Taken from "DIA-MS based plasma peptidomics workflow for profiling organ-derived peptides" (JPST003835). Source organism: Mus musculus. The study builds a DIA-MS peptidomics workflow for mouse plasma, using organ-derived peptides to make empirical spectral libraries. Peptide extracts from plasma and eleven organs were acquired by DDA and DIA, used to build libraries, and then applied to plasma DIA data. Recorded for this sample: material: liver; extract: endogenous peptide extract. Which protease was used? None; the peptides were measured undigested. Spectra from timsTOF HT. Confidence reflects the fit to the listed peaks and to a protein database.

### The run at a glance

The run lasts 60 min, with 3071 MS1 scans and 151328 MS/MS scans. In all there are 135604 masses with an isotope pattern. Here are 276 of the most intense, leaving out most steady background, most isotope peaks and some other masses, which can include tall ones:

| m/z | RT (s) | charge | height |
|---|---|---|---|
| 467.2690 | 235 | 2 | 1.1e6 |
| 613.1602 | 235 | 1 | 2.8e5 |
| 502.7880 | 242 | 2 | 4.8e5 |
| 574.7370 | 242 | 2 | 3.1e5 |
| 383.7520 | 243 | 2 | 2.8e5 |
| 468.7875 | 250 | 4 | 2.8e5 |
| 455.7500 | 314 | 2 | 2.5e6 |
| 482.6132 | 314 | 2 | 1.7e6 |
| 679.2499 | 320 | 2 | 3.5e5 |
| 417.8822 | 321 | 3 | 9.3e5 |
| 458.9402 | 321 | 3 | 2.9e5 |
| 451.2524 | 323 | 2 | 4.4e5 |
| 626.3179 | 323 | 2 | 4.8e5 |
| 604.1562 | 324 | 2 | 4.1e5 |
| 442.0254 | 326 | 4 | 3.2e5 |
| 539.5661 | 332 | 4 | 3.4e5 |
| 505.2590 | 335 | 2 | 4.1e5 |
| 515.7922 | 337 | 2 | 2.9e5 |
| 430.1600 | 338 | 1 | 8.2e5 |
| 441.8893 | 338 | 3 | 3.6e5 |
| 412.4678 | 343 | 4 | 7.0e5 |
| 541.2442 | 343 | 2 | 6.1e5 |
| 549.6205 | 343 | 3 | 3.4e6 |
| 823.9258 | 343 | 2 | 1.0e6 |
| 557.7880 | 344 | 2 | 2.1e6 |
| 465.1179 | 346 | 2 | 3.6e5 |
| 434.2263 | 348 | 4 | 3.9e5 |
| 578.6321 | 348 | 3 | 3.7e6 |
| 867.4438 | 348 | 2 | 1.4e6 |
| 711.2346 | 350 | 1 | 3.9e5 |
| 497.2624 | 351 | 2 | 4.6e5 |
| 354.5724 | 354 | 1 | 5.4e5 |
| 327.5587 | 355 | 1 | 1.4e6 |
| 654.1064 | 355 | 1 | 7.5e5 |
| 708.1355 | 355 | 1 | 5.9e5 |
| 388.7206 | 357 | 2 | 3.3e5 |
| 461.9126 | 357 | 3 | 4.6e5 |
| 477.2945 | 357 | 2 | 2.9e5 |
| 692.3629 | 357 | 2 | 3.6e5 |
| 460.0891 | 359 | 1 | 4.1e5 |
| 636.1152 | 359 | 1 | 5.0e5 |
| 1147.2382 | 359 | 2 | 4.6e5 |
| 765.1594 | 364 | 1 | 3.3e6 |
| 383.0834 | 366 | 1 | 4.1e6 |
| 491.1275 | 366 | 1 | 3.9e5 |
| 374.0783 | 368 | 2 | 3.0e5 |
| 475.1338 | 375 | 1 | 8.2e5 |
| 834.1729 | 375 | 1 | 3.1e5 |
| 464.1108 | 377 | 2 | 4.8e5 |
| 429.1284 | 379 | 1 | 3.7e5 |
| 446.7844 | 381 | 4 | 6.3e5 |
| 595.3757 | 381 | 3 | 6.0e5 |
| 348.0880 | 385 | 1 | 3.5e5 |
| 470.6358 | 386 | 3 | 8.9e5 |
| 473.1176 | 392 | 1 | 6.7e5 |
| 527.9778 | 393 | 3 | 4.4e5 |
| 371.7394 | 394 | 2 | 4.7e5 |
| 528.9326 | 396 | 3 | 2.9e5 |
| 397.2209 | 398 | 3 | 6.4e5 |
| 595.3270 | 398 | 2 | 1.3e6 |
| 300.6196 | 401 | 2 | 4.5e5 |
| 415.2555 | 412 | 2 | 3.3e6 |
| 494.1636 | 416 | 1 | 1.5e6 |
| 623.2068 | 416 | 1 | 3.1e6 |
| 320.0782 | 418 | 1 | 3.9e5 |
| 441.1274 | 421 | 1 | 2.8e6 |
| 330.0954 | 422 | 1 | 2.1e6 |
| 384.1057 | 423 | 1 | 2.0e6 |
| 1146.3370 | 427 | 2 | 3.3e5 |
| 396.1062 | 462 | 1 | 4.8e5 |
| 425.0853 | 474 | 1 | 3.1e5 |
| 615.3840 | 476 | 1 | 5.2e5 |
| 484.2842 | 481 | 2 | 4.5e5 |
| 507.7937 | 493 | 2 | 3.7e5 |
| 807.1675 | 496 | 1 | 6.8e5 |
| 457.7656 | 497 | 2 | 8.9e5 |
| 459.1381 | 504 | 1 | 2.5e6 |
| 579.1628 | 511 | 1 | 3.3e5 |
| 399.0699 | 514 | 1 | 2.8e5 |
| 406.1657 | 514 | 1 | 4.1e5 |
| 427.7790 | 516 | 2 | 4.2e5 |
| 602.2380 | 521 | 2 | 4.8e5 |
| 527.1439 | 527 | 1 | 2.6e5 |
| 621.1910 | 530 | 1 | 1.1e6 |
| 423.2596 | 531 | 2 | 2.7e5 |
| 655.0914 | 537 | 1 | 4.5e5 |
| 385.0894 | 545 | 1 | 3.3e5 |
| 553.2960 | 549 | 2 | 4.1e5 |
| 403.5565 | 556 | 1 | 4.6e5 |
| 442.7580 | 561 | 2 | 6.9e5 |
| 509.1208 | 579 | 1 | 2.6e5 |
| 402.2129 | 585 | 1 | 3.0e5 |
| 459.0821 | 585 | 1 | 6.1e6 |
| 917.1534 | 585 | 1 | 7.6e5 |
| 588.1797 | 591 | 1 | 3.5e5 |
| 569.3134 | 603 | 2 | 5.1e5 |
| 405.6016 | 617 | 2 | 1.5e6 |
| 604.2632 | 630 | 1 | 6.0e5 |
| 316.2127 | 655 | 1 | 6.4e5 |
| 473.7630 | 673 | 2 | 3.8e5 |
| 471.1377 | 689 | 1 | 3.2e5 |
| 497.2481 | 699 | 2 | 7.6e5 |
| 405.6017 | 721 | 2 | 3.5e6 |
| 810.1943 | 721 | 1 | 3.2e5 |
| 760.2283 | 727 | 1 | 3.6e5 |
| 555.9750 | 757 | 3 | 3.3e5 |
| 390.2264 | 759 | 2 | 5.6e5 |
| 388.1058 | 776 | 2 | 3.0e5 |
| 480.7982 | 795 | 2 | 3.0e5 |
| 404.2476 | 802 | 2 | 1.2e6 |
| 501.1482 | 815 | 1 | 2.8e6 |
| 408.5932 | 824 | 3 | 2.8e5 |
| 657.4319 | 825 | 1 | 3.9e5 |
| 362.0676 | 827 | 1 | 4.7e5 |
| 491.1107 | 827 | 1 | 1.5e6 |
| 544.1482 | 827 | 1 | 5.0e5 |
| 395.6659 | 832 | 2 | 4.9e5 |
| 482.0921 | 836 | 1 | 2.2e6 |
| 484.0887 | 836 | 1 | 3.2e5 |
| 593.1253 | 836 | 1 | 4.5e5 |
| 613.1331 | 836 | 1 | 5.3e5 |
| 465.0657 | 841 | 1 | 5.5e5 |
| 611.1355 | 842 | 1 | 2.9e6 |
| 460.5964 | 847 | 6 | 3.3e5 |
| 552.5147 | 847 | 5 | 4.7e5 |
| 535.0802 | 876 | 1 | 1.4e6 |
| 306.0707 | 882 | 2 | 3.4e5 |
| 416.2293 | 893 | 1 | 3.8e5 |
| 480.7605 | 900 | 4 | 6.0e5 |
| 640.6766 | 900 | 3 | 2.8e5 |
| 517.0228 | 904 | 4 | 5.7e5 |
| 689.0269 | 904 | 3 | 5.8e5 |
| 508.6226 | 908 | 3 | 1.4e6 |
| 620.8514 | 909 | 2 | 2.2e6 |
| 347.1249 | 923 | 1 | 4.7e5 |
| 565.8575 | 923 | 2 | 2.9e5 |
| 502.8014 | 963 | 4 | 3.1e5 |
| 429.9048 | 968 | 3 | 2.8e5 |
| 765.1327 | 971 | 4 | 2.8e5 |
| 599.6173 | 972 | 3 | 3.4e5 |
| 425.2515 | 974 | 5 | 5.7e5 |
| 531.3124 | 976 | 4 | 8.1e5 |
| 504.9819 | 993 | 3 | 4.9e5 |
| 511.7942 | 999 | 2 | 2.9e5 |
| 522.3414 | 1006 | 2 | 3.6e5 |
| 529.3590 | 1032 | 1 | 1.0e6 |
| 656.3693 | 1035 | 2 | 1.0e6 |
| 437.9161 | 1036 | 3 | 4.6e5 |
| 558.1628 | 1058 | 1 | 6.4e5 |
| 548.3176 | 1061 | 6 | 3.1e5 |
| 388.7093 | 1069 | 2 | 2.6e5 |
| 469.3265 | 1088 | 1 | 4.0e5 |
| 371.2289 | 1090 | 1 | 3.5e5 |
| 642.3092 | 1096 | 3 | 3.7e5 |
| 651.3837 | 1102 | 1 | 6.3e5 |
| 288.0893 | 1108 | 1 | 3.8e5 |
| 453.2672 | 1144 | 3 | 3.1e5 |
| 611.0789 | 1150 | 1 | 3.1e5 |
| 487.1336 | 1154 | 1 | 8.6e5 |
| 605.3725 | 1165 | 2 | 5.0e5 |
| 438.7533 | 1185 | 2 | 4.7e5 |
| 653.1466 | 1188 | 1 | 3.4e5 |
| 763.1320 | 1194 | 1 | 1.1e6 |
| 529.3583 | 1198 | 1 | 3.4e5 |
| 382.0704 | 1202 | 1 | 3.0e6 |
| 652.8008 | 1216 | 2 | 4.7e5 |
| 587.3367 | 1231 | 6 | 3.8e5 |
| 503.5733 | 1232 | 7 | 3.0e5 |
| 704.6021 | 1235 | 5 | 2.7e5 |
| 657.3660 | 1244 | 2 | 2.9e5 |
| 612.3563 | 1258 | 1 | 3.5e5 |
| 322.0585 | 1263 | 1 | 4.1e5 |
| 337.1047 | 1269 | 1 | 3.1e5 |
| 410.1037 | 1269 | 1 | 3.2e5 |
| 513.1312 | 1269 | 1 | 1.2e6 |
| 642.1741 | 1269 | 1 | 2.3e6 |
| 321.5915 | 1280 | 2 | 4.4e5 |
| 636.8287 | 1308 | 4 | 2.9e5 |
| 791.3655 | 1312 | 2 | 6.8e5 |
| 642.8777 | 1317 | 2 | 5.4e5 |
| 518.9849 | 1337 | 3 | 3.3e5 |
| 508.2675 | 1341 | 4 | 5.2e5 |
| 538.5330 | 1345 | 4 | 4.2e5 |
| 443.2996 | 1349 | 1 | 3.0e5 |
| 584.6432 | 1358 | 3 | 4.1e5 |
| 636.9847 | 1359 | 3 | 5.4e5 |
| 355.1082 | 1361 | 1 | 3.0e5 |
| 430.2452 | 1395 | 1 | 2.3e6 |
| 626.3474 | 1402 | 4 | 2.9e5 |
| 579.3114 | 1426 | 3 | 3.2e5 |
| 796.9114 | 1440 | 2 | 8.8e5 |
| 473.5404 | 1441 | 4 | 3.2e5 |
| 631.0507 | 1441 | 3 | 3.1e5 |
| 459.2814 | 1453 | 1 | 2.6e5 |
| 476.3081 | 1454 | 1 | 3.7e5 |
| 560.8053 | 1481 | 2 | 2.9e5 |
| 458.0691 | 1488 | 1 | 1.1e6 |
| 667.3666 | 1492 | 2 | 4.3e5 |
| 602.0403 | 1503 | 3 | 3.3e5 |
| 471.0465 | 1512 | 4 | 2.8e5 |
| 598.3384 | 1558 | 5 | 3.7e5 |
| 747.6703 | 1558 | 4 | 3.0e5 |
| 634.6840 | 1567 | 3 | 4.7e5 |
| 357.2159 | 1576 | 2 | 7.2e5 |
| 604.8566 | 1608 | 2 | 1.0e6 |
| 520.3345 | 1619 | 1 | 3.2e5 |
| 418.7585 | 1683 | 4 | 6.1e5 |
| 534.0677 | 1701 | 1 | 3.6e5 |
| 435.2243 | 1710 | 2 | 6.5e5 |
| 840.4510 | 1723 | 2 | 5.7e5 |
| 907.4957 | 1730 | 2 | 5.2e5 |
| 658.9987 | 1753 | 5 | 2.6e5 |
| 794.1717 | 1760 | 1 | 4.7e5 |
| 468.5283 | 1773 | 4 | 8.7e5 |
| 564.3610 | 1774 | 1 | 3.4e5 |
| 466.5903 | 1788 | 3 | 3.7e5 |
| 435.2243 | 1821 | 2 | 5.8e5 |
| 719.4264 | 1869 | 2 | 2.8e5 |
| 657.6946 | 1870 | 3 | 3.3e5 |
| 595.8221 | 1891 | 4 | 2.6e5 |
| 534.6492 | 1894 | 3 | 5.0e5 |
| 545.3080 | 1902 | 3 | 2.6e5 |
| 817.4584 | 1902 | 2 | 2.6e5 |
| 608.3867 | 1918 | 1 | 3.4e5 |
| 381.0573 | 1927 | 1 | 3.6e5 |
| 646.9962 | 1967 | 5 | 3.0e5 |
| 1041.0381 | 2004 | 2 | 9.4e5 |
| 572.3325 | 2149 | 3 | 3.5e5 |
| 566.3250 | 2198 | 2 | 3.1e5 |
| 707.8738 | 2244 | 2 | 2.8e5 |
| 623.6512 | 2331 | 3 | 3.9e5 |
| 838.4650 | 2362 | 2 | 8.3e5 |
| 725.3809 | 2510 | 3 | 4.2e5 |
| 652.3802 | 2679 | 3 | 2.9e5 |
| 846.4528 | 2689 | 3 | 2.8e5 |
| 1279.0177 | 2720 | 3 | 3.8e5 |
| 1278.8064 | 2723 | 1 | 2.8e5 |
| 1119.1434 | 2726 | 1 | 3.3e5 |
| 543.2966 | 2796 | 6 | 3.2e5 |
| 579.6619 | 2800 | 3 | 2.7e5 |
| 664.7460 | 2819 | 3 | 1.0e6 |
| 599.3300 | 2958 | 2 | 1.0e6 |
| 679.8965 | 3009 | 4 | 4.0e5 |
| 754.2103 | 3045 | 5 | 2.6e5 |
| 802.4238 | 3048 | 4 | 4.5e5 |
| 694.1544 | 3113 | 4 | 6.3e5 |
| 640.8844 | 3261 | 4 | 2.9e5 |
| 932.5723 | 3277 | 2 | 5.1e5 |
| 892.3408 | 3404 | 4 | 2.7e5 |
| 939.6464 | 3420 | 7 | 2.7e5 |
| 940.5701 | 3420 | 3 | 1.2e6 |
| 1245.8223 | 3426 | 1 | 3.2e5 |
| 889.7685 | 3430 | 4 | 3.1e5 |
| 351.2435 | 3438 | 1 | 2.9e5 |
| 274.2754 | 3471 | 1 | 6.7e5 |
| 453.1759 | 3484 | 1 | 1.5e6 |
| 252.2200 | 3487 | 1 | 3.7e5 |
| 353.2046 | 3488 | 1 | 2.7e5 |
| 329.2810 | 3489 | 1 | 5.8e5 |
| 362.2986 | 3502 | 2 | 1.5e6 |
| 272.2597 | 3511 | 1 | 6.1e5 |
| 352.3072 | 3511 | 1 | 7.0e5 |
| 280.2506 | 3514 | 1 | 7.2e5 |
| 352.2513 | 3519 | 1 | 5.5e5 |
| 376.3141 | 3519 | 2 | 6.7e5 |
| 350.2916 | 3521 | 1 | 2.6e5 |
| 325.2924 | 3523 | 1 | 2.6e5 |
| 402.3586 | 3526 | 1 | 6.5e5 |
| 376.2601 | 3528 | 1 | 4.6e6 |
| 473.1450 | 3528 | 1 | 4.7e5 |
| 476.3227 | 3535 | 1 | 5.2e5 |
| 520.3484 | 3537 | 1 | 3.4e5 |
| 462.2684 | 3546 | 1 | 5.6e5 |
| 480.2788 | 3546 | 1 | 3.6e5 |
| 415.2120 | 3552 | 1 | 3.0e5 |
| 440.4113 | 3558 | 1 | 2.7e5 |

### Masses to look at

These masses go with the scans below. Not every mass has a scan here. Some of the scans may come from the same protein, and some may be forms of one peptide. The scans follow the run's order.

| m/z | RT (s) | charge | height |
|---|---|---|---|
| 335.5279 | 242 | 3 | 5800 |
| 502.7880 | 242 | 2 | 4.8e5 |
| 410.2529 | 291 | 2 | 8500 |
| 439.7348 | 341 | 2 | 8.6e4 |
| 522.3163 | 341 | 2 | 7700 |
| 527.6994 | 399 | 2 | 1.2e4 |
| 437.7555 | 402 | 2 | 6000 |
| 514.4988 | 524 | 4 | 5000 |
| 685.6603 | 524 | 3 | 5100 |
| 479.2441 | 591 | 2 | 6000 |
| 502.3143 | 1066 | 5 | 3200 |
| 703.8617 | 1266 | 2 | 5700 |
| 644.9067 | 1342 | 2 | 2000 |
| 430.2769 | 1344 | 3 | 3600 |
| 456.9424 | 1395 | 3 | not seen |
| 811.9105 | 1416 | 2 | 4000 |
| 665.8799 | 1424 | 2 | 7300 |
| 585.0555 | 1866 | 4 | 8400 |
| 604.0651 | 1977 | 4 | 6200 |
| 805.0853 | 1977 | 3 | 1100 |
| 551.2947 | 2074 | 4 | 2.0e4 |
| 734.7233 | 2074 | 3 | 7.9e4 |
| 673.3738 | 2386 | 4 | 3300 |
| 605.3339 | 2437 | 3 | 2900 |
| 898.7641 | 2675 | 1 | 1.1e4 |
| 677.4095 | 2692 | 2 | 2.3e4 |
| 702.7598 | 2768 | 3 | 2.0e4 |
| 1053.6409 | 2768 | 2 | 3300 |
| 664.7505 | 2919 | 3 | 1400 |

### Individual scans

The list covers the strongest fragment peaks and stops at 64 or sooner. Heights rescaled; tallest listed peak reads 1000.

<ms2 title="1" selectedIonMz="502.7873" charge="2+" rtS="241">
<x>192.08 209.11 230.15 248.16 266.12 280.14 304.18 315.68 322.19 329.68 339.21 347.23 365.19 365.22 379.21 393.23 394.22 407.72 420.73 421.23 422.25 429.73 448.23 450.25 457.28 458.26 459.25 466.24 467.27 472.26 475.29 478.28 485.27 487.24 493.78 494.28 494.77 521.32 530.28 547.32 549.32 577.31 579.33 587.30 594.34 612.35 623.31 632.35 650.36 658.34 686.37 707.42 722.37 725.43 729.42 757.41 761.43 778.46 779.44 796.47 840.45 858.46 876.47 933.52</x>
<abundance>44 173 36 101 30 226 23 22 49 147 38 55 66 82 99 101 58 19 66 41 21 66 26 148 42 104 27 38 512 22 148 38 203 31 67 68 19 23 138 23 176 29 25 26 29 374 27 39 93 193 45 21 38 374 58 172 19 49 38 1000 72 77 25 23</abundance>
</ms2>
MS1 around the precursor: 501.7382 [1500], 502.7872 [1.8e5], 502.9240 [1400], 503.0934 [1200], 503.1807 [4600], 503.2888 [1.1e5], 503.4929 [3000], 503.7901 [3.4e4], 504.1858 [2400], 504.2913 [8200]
Top candidate: AHAIHQVTK (high, 90%)
Peak labels: 248.16 -> y2; 347.23 -> y3; 475.29 -> y4; 612.35 -> y5; 725.43 -> y6; 796.47 -> y7; 933.52 -> y8; 467.27 -> y8++; 209.11 -> b2; 280.14 -> b3; 393.23 -> b4; 530.28 -> b5; 658.34 -> b6; 329.68 -> b6++; 757.41 -> b7; 379.21 -> b7++; 858.46 -> b8; 429.73 -> b8++; 230.15 -> y2-H2O; 457.28 -> y4-H2O; 458.26 -> y4-NH3; 594.34 -> y5-H2O; 707.42 -> y6-H2O; 778.46 -> y7-H2O; 779.44 -> y7-NH3; 840.45 -> b8-H2O; 420.73 -> b8-H2O++; 421.23 -> b8-NH3++; 729.42 -> a7; 493.78 -> prec-H2O++; 494.28 -> prec-NH3++; 266.12 -> internal HQ; 322.19 -> internal HAI; 365.19 -> internal HQV; 450.25 -> internal AIHQ; 459.25 -> internal HAIH; 466.24 -> internal HQVT; 478.28 -> internal IHQV

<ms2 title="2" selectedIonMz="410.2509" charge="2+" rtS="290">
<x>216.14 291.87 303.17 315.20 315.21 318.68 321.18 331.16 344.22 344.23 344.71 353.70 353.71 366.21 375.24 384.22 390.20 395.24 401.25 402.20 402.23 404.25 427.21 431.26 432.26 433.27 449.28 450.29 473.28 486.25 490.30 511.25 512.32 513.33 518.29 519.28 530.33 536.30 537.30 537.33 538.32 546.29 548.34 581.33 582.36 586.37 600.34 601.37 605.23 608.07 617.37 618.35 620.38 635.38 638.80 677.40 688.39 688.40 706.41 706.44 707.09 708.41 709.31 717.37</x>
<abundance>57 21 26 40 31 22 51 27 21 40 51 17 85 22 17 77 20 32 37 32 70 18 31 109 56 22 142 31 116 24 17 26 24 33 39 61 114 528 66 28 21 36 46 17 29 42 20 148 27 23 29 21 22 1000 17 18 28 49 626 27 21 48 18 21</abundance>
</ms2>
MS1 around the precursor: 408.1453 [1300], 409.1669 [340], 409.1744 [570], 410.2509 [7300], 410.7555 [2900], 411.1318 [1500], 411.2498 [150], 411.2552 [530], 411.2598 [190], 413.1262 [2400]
Top candidate: LAVSKSKS (very high, 99%)
Peak labels: 321.18 -> y3; 449.28 -> y4; 536.30 -> y5; 635.38 -> y6; 706.41 -> y7; 353.71 -> y7++; 586.37 -> b6; 303.17 -> y3-H2O; 431.26 -> y4-H2O; 518.29 -> y5-H2O; 519.28 -> y5-NH3; 617.37 -> y6-H2O; 618.35 -> y6-NH3; 688.40 -> y7-H2O; 401.25 -> prec-H2O++; 315.21 -> internal VSK; 344.23 -> internal KSK

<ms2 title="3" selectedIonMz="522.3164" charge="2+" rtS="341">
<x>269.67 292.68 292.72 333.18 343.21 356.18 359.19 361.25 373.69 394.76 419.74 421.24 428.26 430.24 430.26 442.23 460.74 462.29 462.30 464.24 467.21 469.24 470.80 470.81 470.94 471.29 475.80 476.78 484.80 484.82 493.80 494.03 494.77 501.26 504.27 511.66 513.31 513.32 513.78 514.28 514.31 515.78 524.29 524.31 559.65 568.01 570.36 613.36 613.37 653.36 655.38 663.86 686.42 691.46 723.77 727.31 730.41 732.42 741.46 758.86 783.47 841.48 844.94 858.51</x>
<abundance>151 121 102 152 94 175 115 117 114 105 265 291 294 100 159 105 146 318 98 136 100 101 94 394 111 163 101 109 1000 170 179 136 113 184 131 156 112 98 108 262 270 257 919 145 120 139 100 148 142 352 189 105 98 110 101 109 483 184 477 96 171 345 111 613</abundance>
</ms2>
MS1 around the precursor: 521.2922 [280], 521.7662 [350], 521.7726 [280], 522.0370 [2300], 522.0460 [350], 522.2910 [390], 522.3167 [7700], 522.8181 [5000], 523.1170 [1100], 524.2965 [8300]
Top candidate: GKKGLEKNLG (very high, 99%)
Peak labels: 730.41 -> y7; 858.51 -> y8; 493.80 -> y9++; 741.46 -> b7; 428.26 -> b8++; 484.80 -> b9++; 655.38 -> y6-H2O; 841.48 -> y8-NH3; 421.24 -> y8-NH3++; 419.74 -> b8-NH3++; 475.80 -> b9-H2O++; 513.31 -> prec-H2O++

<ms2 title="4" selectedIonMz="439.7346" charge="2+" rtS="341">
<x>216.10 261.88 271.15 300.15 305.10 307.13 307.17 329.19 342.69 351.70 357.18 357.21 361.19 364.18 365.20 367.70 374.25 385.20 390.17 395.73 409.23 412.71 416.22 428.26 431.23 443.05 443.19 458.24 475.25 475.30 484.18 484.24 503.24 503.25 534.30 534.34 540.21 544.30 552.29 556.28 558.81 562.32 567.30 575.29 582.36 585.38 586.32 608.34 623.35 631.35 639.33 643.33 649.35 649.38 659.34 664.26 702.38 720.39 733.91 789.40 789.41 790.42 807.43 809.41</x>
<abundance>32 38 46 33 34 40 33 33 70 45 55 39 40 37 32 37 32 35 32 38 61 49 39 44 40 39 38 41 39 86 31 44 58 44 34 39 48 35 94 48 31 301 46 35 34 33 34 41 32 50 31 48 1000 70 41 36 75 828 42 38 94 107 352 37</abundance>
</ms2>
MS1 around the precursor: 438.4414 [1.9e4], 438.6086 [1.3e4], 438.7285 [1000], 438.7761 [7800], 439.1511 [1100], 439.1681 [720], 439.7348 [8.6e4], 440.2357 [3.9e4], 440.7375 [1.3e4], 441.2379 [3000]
Top candidate: ASASSTNLK (very high, 99%)
Peak labels: 374.25 -> y3; 475.30 -> y4; 562.32 -> y5; 649.35 -> y6; 720.39 -> y7; 807.43 -> y8; 357.21 -> y3-NH3; 544.30 -> y5-H2O; 631.35 -> y6-H2O; 702.38 -> y7-H2O; 789.41 -> y8-H2O; 216.10 -> internal TN; 329.19 -> internal TNL; 416.22 -> internal STNL

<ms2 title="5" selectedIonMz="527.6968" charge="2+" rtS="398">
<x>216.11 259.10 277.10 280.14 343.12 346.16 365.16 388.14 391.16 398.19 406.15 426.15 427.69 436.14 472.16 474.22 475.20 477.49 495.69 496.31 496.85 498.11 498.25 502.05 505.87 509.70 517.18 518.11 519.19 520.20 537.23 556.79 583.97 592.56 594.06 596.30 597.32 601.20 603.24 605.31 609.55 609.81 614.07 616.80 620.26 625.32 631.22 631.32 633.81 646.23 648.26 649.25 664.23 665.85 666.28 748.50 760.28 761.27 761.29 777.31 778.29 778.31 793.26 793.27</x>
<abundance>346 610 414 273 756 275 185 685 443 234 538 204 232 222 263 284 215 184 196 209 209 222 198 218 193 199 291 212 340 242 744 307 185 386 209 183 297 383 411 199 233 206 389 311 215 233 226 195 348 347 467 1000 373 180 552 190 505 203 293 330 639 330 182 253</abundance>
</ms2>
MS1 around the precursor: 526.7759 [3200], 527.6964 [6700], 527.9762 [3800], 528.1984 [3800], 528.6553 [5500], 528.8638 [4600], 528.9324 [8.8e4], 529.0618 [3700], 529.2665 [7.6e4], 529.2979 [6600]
Top candidate: unknown

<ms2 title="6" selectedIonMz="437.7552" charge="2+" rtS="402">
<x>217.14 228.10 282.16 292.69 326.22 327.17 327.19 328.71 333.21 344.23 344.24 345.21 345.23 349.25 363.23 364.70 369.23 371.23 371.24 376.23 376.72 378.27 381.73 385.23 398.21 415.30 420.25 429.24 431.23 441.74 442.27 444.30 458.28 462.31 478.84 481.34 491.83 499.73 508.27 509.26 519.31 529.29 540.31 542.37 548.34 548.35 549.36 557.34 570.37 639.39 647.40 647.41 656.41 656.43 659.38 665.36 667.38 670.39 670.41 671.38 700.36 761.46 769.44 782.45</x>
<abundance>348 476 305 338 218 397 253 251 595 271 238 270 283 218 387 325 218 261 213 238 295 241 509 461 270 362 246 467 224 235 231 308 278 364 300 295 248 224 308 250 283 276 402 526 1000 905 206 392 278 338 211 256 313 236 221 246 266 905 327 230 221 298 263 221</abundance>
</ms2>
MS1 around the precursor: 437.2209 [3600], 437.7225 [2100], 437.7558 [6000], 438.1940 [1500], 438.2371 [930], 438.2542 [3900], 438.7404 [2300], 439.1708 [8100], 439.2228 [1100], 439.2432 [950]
Top candidate: [+42.0106]-ANVSKKVS (very high, 99%)
Peak labels: 333.21 -> y3; 548.34 -> y5; 647.41 -> y6; 761.46 -> y7; 228.10 -> b2; 327.17 -> b3; 670.39 -> b6; 769.44 -> b7; 385.23 -> b7++; 327.19 -> b6-NH3++; 376.23 -> b7-H2O++; 376.72 -> b7-NH3++; 429.24 -> prec-NH3++; 344.23 -> internal SKK

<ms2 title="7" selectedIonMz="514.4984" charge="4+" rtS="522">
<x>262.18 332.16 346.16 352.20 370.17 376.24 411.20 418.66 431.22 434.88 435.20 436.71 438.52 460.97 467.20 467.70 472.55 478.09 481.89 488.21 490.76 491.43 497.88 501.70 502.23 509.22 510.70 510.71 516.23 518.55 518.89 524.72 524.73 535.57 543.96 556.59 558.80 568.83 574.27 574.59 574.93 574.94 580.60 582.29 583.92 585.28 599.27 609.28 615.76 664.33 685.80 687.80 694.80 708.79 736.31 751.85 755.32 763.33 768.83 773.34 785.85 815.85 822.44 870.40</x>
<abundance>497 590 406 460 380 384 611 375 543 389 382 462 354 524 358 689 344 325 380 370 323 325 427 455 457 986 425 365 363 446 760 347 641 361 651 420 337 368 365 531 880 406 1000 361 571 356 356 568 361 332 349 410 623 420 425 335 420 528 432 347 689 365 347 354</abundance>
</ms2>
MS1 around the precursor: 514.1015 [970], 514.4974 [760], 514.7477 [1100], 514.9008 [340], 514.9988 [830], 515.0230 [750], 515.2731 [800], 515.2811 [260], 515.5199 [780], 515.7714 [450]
Top candidate: TIHSDHEGGNVSAHTSHLVG (high, 90%)
Peak labels: 352.20 -> b3; 346.16 -> b6++; 467.70 -> b9++; 524.73 -> b10++; 815.85 -> b16++

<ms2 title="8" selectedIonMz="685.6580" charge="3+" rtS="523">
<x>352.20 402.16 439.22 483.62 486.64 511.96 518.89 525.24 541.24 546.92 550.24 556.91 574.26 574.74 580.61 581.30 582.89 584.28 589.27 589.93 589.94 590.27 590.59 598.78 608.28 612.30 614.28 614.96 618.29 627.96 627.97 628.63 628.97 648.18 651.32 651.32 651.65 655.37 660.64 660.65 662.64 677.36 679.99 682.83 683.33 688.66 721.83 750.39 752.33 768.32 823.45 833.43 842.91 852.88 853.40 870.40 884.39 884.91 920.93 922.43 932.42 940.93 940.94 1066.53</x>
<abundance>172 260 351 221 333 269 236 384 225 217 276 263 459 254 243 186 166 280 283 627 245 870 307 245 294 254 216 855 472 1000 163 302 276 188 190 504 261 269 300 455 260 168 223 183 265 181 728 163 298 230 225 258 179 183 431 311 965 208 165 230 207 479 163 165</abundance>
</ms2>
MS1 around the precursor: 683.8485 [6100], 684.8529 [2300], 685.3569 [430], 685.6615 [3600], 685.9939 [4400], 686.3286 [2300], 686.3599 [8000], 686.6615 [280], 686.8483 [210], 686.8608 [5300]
Top candidate: TIHSDHEGGNVSAHTSHLVG (high, 90%)
Peak labels: 750.39 -> y7; 682.83 -> y14++; 920.93 -> y18++; 352.20 -> b3; 439.22 -> b4; 574.26 -> b11++; 721.83 -> b14++; 884.39 -> b17++; 940.93 -> b18++; 932.42 -> b18-NH3++; 679.99 -> prec-NH3+++; 683.33 -> y14++ 13C

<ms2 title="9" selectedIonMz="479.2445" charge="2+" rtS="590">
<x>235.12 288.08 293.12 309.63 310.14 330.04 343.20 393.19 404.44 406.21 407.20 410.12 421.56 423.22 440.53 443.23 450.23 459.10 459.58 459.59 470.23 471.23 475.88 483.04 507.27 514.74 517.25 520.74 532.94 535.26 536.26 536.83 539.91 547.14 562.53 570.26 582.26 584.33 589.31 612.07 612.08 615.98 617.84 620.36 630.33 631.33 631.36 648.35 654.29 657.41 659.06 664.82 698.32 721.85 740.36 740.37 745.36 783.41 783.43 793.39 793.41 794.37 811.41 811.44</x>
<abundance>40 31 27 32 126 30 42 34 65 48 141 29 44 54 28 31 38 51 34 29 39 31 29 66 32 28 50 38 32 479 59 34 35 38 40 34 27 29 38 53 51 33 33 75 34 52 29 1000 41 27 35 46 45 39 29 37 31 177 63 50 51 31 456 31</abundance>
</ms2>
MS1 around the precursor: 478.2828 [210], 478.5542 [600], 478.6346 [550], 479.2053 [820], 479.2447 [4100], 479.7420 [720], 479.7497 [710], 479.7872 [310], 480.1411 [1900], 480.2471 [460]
Top candidate: PHATQLYQ (very high, 98%)
Peak labels: 310.14 -> y2; 423.22 -> y3; 235.12 -> b2; 407.20 -> b4; 535.26 -> b5; 648.35 -> b6; 811.41 -> b7; 406.21 -> b7++; 293.12 -> y2-NH3; 517.25 -> b5-H2O; 630.33 -> b6-H2O; 793.41 -> b7-H2O; 507.27 -> a5; 620.36 -> a6; 783.41 -> a7; 470.23 -> prec-H2O++; 343.20 -> internal TQL

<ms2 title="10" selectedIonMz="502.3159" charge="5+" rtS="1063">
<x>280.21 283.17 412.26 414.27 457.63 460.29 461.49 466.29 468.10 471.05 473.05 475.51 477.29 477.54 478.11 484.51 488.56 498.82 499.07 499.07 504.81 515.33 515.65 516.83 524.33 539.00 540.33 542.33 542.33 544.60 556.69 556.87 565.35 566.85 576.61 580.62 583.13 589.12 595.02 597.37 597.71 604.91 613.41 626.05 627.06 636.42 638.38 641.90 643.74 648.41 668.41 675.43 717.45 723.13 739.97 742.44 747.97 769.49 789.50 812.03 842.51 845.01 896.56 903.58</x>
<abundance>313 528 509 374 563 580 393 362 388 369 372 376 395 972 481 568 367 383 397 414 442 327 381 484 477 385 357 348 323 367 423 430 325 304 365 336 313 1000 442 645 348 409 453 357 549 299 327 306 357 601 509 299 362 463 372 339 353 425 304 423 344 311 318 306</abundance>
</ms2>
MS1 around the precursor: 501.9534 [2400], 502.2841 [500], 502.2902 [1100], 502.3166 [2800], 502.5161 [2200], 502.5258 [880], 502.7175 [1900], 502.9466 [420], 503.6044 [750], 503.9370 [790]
Top candidate: unidentified

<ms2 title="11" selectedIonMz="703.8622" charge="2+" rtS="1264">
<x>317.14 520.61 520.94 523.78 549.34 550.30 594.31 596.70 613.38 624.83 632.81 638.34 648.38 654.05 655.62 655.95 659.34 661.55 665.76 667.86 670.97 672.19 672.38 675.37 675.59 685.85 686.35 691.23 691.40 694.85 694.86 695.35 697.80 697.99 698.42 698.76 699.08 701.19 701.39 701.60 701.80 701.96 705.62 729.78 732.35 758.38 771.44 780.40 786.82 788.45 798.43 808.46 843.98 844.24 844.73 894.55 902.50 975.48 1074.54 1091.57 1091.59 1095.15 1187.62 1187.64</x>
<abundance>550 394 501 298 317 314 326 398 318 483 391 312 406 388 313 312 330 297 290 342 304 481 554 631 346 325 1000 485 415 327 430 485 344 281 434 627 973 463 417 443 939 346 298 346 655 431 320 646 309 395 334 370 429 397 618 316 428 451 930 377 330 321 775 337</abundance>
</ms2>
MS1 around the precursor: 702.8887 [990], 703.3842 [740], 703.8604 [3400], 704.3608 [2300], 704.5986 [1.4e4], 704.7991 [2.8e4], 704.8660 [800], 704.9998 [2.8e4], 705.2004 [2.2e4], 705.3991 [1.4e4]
Top candidate: ASASSTNLKDVLSN (very high, 99%)
Peak labels: 675.37 -> y6; 788.45 -> y7; 902.50 -> y8; 624.83 -> y12++; 317.14 -> b4; 732.35 -> b8; 975.48 -> b10; 1074.54 -> b11; 1187.62 -> b12; 594.31 -> b12++; 771.44 -> y7-NH3; 659.34 -> y13-H2O++; 694.85 -> prec-H2O++; 695.35 -> prec-NH3++

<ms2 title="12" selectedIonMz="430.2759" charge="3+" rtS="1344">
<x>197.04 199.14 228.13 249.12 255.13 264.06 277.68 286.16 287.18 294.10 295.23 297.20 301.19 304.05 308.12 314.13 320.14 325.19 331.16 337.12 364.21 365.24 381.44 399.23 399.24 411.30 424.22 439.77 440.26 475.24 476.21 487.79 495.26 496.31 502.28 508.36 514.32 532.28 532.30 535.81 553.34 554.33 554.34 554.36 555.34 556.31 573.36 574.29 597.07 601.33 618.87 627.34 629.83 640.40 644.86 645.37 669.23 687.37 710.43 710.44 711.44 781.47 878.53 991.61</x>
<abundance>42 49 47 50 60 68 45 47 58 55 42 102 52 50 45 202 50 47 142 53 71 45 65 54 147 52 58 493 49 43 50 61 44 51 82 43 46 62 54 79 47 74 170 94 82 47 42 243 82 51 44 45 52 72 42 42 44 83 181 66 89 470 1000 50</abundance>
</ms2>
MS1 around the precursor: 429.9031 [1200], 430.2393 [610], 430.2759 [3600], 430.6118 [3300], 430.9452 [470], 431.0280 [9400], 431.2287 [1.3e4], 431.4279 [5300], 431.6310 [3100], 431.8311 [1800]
Top candidate: VVVIPAGVPRKPG (very high, 99%)
Peak labels: 301.19 -> y3; 554.34 -> y5; 277.68 -> y5++; 710.43 -> y7; 781.47 -> y8; 878.53 -> y9; 439.77 -> y9++; 991.61 -> y10; 496.31 -> y10++; 199.14 -> b2; 411.30 -> b4; 440.26 -> y4-NH3; 487.79 -> y10-NH3++

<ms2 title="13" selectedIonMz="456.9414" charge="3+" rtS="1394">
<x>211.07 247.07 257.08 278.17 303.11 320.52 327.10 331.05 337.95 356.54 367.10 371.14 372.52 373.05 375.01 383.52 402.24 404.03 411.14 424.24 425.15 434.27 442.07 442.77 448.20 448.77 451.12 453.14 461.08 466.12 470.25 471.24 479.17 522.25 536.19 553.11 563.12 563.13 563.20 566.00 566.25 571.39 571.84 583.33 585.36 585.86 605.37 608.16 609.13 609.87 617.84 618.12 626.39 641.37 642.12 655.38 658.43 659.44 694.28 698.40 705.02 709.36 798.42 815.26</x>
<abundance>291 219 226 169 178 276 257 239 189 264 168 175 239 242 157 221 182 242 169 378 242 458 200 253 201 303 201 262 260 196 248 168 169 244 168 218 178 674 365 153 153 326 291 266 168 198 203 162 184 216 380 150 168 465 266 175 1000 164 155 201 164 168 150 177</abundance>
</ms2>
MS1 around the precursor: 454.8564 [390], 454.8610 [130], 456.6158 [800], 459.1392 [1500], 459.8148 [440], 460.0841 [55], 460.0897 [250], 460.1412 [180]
Top candidate: AQRNLQSLRLVA (high, 90%)
Peak labels: 571.39 -> y5; 658.43 -> y6; 585.36 -> y10++; 470.25 -> b4; 583.33 -> b5; 798.42 -> b7; 585.86 -> y10++ 13C

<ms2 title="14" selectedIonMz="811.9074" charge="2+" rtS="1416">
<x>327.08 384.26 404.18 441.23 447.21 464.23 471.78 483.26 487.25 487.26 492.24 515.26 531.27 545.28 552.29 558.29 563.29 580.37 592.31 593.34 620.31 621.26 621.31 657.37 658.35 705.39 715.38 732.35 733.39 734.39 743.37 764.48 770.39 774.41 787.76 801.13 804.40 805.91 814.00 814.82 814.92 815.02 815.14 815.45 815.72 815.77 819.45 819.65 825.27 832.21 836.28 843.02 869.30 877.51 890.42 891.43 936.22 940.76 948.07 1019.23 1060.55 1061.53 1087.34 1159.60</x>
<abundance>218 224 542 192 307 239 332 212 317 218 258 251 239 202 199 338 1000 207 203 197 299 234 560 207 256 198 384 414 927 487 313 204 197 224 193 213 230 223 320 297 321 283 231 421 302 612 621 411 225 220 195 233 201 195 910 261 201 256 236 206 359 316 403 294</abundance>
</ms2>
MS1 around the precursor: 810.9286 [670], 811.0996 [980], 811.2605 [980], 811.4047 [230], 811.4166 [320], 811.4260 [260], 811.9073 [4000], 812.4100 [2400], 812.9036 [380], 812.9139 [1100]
Top candidate: AYASAVGIGTTQVQQE (high, 90%)
Peak labels: 404.18 -> y3; 732.35 -> y6; 890.42 -> y8; 1060.55 -> y10; 1159.60 -> y11; 563.29 -> b6; 620.31 -> b7; 733.39 -> b8; 545.28 -> b6-H2O; 715.38 -> b8-H2O; 592.31 -> a7

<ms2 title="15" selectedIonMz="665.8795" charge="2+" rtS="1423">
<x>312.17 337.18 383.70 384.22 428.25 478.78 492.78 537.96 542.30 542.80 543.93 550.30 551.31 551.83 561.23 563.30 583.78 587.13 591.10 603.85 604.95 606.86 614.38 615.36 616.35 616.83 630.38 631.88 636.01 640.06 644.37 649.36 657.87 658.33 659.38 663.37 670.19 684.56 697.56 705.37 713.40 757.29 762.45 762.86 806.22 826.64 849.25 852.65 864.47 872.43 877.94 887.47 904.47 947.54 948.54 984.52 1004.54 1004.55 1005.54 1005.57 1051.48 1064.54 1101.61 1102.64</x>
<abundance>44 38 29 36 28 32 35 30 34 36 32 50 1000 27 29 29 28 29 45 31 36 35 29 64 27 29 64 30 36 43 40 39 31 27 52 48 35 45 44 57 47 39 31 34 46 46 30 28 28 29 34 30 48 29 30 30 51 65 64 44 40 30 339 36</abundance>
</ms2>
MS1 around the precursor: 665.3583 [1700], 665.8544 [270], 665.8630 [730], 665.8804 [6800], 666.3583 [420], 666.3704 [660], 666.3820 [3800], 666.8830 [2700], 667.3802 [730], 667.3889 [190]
Top candidate: TKPGGGALVFREV (very high, 99%)
Peak labels: 550.30 -> y4; 649.36 -> y5; 762.45 -> y6; 947.54 -> y9; 1004.55 -> y10; 1101.61 -> y11; 551.31 -> y11++; 615.36 -> y12++; 384.22 -> b4; 542.30 -> y11-H2O++; 542.80 -> y11-NH3++; 948.54 -> y9 13C

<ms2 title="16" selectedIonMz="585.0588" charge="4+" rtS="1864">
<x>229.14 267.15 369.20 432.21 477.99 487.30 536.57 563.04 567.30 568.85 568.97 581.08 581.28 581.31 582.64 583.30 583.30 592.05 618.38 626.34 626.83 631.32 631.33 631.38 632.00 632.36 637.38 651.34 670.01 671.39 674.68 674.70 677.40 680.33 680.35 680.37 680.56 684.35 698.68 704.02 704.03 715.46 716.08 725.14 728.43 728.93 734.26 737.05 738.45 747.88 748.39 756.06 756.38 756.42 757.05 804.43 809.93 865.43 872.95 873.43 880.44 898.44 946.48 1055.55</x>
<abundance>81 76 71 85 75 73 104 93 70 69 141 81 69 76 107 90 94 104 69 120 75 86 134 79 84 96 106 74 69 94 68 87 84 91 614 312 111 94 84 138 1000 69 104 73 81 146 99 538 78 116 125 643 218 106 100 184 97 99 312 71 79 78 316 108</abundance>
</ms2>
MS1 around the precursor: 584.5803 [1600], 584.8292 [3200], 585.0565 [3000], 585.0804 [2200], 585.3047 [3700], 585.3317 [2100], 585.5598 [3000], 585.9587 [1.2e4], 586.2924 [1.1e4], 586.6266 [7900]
Top candidate: AGVAFFHLQDYDRARHHLLA (very high, 99%)
Peak labels: 487.30 -> y8++; 626.34 -> y10++; 747.88 -> y12++; 804.43 -> y13++; 872.95 -> y14++; 946.48 -> y15++; 631.33 -> y15+++; 680.35 -> y16+++; 1055.55 -> y17++; 704.03 -> y17+++; 737.05 -> y18+++; 756.06 -> y19+++; 567.30 -> y19++++; 583.30 -> b15+++; 674.68 -> b17+++; 865.43 -> b15-H2O++; 748.39 -> y12++ 13C

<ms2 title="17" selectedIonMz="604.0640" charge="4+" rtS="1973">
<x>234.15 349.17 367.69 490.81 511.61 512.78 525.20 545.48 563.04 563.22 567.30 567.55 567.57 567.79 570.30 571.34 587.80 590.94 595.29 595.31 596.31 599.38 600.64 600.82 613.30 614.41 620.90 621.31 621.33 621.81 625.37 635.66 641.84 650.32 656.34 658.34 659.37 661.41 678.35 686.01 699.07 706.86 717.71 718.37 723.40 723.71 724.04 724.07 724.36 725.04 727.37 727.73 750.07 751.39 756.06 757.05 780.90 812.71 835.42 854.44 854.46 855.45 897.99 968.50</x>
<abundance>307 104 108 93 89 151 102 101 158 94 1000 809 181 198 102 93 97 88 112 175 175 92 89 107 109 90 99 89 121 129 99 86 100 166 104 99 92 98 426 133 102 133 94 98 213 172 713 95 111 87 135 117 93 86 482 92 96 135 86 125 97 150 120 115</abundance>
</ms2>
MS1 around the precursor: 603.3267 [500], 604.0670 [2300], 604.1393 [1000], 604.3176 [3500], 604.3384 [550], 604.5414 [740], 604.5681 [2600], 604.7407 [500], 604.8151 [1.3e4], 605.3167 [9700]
Top candidate: FPLERPKSMSTDGLMKFVDSK (very high, 99%)
Peak labels: 234.15 -> y2; 349.17 -> y3; 595.31 -> y5; 723.40 -> y6; 854.44 -> y7; 512.78 -> y9++; 570.30 -> y10++; 686.01 -> y18+++; 723.71 -> y19+++; 756.06 -> y20+++; 567.30 -> y20++++; 727.37 -> b19+++; 567.55 -> y20++++ 13C

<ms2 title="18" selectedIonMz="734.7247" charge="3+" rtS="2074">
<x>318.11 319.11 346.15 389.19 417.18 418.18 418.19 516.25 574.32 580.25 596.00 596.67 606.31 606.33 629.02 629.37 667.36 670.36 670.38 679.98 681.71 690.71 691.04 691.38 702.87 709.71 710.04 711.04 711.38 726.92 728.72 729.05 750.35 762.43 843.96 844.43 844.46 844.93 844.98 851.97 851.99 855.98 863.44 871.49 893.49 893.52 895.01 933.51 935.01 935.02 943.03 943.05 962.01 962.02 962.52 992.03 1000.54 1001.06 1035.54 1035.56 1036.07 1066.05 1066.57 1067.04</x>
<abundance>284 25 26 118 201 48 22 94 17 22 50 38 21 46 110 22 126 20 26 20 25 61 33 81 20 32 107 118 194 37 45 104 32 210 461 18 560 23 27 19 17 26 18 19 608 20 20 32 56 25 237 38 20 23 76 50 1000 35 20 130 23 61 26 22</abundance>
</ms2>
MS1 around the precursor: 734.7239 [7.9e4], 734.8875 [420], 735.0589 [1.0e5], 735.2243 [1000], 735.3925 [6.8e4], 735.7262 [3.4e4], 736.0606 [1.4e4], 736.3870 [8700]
Top candidate: AMDVVYALKRQGRTLYGFGG (very high, 99%)
Peak labels: 606.33 -> y11++; 670.36 -> y12++; 726.92 -> y13++; 762.43 -> y14++; 843.96 -> y15++; 893.49 -> y16++; 943.03 -> y17++; 629.02 -> y17+++; 1000.54 -> y18++; 667.36 -> y18+++; 1066.05 -> y19++; 711.04 -> y19+++; 318.11 -> b3; 417.18 -> b4; 516.25 -> b5; 750.35 -> b7; 863.44 -> b8; 574.32 -> b10++; 851.97 -> b15++; 933.51 -> b16++; 962.02 -> b17++; 1035.56 -> b18++; 992.03 -> y18-NH3++; 389.19 -> a4; 728.72 -> prec-H2O+++; 729.05 -> prec-NH3+++; 346.15 -> internal MDV; 711.38 -> y19+++ 13C; 844.46 -> y15++ 13C

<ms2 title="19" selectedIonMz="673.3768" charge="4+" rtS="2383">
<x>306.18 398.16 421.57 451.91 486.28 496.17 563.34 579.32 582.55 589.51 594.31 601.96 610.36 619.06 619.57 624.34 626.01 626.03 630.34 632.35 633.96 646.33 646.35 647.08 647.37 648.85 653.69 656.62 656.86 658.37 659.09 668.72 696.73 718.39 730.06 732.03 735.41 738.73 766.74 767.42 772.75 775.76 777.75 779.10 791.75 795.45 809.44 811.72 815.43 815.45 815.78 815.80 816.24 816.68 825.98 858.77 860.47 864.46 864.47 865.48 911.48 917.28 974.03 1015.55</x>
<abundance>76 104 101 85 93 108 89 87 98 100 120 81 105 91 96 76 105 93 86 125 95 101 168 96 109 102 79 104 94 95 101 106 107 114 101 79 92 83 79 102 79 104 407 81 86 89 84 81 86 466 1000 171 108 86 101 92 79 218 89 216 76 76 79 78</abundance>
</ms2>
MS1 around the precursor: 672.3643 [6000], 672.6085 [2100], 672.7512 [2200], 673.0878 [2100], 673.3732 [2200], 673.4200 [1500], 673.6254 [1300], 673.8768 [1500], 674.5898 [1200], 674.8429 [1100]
Top candidate: VFLENVIRDAVTYTEHAKRKTVT (moderate, 75%)
Peak labels: 767.42 -> y13++; 626.01 -> y16+++; 696.73 -> y18+++; 777.75 -> y20+++; 864.47 -> y22+++; 815.45 -> b7; 486.28 -> b8++; 579.32 -> b10++

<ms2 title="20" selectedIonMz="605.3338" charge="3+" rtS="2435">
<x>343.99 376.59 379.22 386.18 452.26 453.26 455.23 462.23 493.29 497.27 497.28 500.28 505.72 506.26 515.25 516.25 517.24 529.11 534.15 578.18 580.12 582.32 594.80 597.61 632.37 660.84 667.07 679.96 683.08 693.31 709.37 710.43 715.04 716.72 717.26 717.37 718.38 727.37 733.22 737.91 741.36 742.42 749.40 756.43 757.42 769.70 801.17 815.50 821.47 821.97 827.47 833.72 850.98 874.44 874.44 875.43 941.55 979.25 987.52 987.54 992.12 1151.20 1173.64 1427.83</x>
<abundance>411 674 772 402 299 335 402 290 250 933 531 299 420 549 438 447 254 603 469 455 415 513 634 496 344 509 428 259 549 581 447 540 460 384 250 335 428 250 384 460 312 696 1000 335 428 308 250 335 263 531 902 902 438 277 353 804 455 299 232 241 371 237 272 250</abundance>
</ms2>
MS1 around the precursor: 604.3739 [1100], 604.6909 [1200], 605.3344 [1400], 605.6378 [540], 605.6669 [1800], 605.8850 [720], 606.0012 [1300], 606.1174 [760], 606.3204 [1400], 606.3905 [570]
Top candidate: [+42.0106]-ANLERTFIAIKPDGVQ (high, 90%)
Peak labels: 515.25 -> y5; 756.43 -> y7; 827.47 -> y8; 850.98 -> y15++; 727.37 -> b6; 874.44 -> b7; 987.52 -> b8; 709.37 -> b6-H2O

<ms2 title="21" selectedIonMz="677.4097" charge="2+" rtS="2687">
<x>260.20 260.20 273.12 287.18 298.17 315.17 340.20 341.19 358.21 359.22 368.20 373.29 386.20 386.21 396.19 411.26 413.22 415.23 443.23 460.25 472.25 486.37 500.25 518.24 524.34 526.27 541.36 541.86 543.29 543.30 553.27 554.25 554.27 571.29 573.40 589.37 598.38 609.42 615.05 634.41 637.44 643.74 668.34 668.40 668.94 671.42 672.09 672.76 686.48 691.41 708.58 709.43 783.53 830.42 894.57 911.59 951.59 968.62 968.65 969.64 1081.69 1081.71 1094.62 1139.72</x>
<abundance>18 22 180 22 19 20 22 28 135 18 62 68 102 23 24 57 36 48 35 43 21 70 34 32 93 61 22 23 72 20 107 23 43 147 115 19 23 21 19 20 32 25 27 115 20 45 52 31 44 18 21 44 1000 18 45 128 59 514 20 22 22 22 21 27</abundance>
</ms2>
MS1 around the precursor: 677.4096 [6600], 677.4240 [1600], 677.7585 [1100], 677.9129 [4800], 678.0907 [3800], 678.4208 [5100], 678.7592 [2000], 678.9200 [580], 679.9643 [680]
Top candidate: ASGGIGQPLSLLLK (very high, 99%)
Peak labels: 260.20 -> y2; 373.29 -> y3; 486.37 -> y4; 573.40 -> y5; 686.48 -> y6; 783.53 -> y7; 911.59 -> y8; 968.62 -> y9; 1081.69 -> y10; 541.36 -> y10++; 598.38 -> y12++; 273.12 -> b4; 386.20 -> b5; 443.23 -> b6; 571.29 -> b7; 668.34 -> b8; 1094.62 -> b12; 894.57 -> y8-NH3; 951.59 -> y9-NH3; 589.37 -> y12-H2O++; 368.20 -> b5-H2O; 553.27 -> b7-H2O; 554.25 -> b7-NH3; 358.21 -> a5; 415.23 -> a6; 668.40 -> prec-H2O++; 315.17 -> internal SGGI; 411.26 -> internal PLSL; 524.34 -> internal PLSLL; 637.44 -> internal PLSLLL; 541.86 -> y10++ 13C

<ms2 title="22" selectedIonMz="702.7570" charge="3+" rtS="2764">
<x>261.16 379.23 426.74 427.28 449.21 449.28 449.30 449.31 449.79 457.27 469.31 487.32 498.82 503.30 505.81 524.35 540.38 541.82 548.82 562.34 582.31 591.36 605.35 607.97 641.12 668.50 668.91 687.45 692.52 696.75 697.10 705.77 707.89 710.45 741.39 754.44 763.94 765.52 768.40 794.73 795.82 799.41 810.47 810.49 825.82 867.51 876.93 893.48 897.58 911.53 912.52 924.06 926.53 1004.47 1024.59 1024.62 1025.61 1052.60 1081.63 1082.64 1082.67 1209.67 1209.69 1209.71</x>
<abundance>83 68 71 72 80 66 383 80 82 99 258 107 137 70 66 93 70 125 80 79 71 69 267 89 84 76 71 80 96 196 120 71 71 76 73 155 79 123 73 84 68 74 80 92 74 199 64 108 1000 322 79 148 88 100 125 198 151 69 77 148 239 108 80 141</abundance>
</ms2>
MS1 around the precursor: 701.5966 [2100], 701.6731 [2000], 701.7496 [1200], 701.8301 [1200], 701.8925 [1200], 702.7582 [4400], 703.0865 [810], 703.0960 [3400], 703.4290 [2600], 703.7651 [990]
Top candidate: AKVAVLGASGGIGQPLSLLLKN (high, 90%)
Peak labels: 261.16 -> y2; 487.32 -> y4; 687.45 -> y6; 897.58 -> y8; 449.30 -> y8++; 1082.64 -> y10; 541.82 -> y10++; 469.31 -> b5; 710.45 -> b8; 911.53 -> b11; 1024.62 -> b12; 1081.63 -> b13; 1209.69 -> b14; 605.35 -> b14++; 810.49 -> b18++; 754.44 -> y16-NH3++; 696.75 -> prec-H2O+++; 524.35 -> internal PLSLL

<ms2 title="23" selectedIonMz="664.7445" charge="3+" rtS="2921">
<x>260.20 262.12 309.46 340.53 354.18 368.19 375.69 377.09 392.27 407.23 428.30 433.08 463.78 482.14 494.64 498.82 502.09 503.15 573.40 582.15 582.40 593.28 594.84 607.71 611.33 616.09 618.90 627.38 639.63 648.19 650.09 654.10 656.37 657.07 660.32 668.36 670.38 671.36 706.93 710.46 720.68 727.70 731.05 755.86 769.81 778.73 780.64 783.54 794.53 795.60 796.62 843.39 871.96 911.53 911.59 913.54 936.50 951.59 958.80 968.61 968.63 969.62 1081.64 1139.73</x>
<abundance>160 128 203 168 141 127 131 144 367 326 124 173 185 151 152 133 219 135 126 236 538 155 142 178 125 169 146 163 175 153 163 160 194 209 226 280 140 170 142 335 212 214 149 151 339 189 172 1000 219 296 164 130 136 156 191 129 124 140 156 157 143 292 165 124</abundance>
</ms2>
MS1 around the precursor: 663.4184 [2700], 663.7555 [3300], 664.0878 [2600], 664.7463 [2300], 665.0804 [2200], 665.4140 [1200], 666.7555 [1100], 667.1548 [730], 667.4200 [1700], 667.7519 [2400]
Relative to scan 22, this peptide measures about 114.04 Da lighter. Shared peaks include that scan's b8, b11 and b13. Moved by the same mass, divided by the ion's charge: scan 22's y8 to 783.54 (y7 here), y8++ to 392.27 (y7++ here), y10 to 968.61 (y9 here).
Top candidate: AKVAVLGASGGIGQPLSLLLK (high, 90%)
Peak labels: 260.20 -> y2; 573.40 -> y5; 783.54 -> y7; 392.27 -> y7++; 911.59 -> y8; 968.61 -> y9; 582.40 -> b6; 710.46 -> b8; 911.53 -> b11; 1081.64 -> b13; 951.59 -> y9-NH3

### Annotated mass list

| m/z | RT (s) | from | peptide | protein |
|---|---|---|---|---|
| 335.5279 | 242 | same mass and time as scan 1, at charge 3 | AHAIHQVTK | Got2 |
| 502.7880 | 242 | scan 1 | AHAIHQVTK | Got2 |
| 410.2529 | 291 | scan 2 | LAVSKSKS | Fis1 (or a close relative) |
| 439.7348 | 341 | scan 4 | ASASSTNLK | Cs |
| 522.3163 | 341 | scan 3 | GKKGLEKNLG | Mdh2 |
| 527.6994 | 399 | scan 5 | unknown | - |
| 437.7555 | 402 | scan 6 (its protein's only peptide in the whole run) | [+42.0106]-ANVSKKVS | Clcn7 (rests on one peptide) |
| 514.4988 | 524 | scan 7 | TIHSDHEGGNVSAHTSHLVG | Cs |
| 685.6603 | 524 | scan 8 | TIHSDHEGGNVSAHTSHLVG | Cs |
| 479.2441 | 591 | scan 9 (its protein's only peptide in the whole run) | PHATQLYQ | Hdac11 (rests on one peptide) |
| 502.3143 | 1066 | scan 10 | unknown | - |
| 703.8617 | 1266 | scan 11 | ASASSTNLKDVLSN | Cs |
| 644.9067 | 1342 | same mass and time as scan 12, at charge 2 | VVVIPAGVPRKPG | Mdh2 |
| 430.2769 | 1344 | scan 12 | VVVIPAGVPRKPG | Mdh2 |
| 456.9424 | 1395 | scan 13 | AQRNLQSLRLVA | Akap17a |
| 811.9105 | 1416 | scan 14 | AYASAVGIGTTQVQQE | Immt |
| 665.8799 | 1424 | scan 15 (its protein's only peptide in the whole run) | TKPGGGALVFREV | Galk2 (rests on one peptide) |
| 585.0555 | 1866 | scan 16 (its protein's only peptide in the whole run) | AGVAFFHLQDYDRARHHLLA | Ttc9c (rests on one peptide) |
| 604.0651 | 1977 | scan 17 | FPLERPKSMSTDGLMKFVDSK | Cs |
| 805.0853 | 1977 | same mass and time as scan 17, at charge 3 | FPLERPKSMSTDGLMKFVDSK | Cs |
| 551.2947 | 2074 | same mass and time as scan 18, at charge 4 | AMDVVYALKRQGRTLYGFGG | H4c1 |
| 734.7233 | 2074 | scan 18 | AMDVVYALKRQGRTLYGFGG | H4c1 |
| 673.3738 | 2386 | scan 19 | VFLENVIRDAVTYTEHAKRKTVT (uncertain) | H4c1, if the peptide is right |
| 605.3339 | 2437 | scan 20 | [+42.0106]-ANLERTFIAIKPDGVQ | Nme1nme2 |
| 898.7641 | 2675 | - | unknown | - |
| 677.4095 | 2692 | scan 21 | ASGGIGQPLSLLLK | Mdh2 |
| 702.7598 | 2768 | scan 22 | AKVAVLGASGGIGQPLSLLLKN | Mdh2 |
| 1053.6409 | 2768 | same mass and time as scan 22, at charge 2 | AKVAVLGASGGIGQPLSLLLKN | Mdh2 |
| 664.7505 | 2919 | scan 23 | AKVAVLGASGGIGQPLSLLLK | Mdh2 |

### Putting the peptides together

- Scans 3, 12, 21, 22 and 23: 5 peptides of Malate dehydrogenase, mitochondrial (Mdh2, P08249). These scans cover residues 25-46, 95-107 and 295-304 of its 338 residues.
- Scans 4, 7, 8, 11 and 17: 4 peptides of Citrate synthase, mitochondrial (Cs, Q9CZU6). These scans cover residues 26-39, 260-279 and 444-464 of its 464 residues.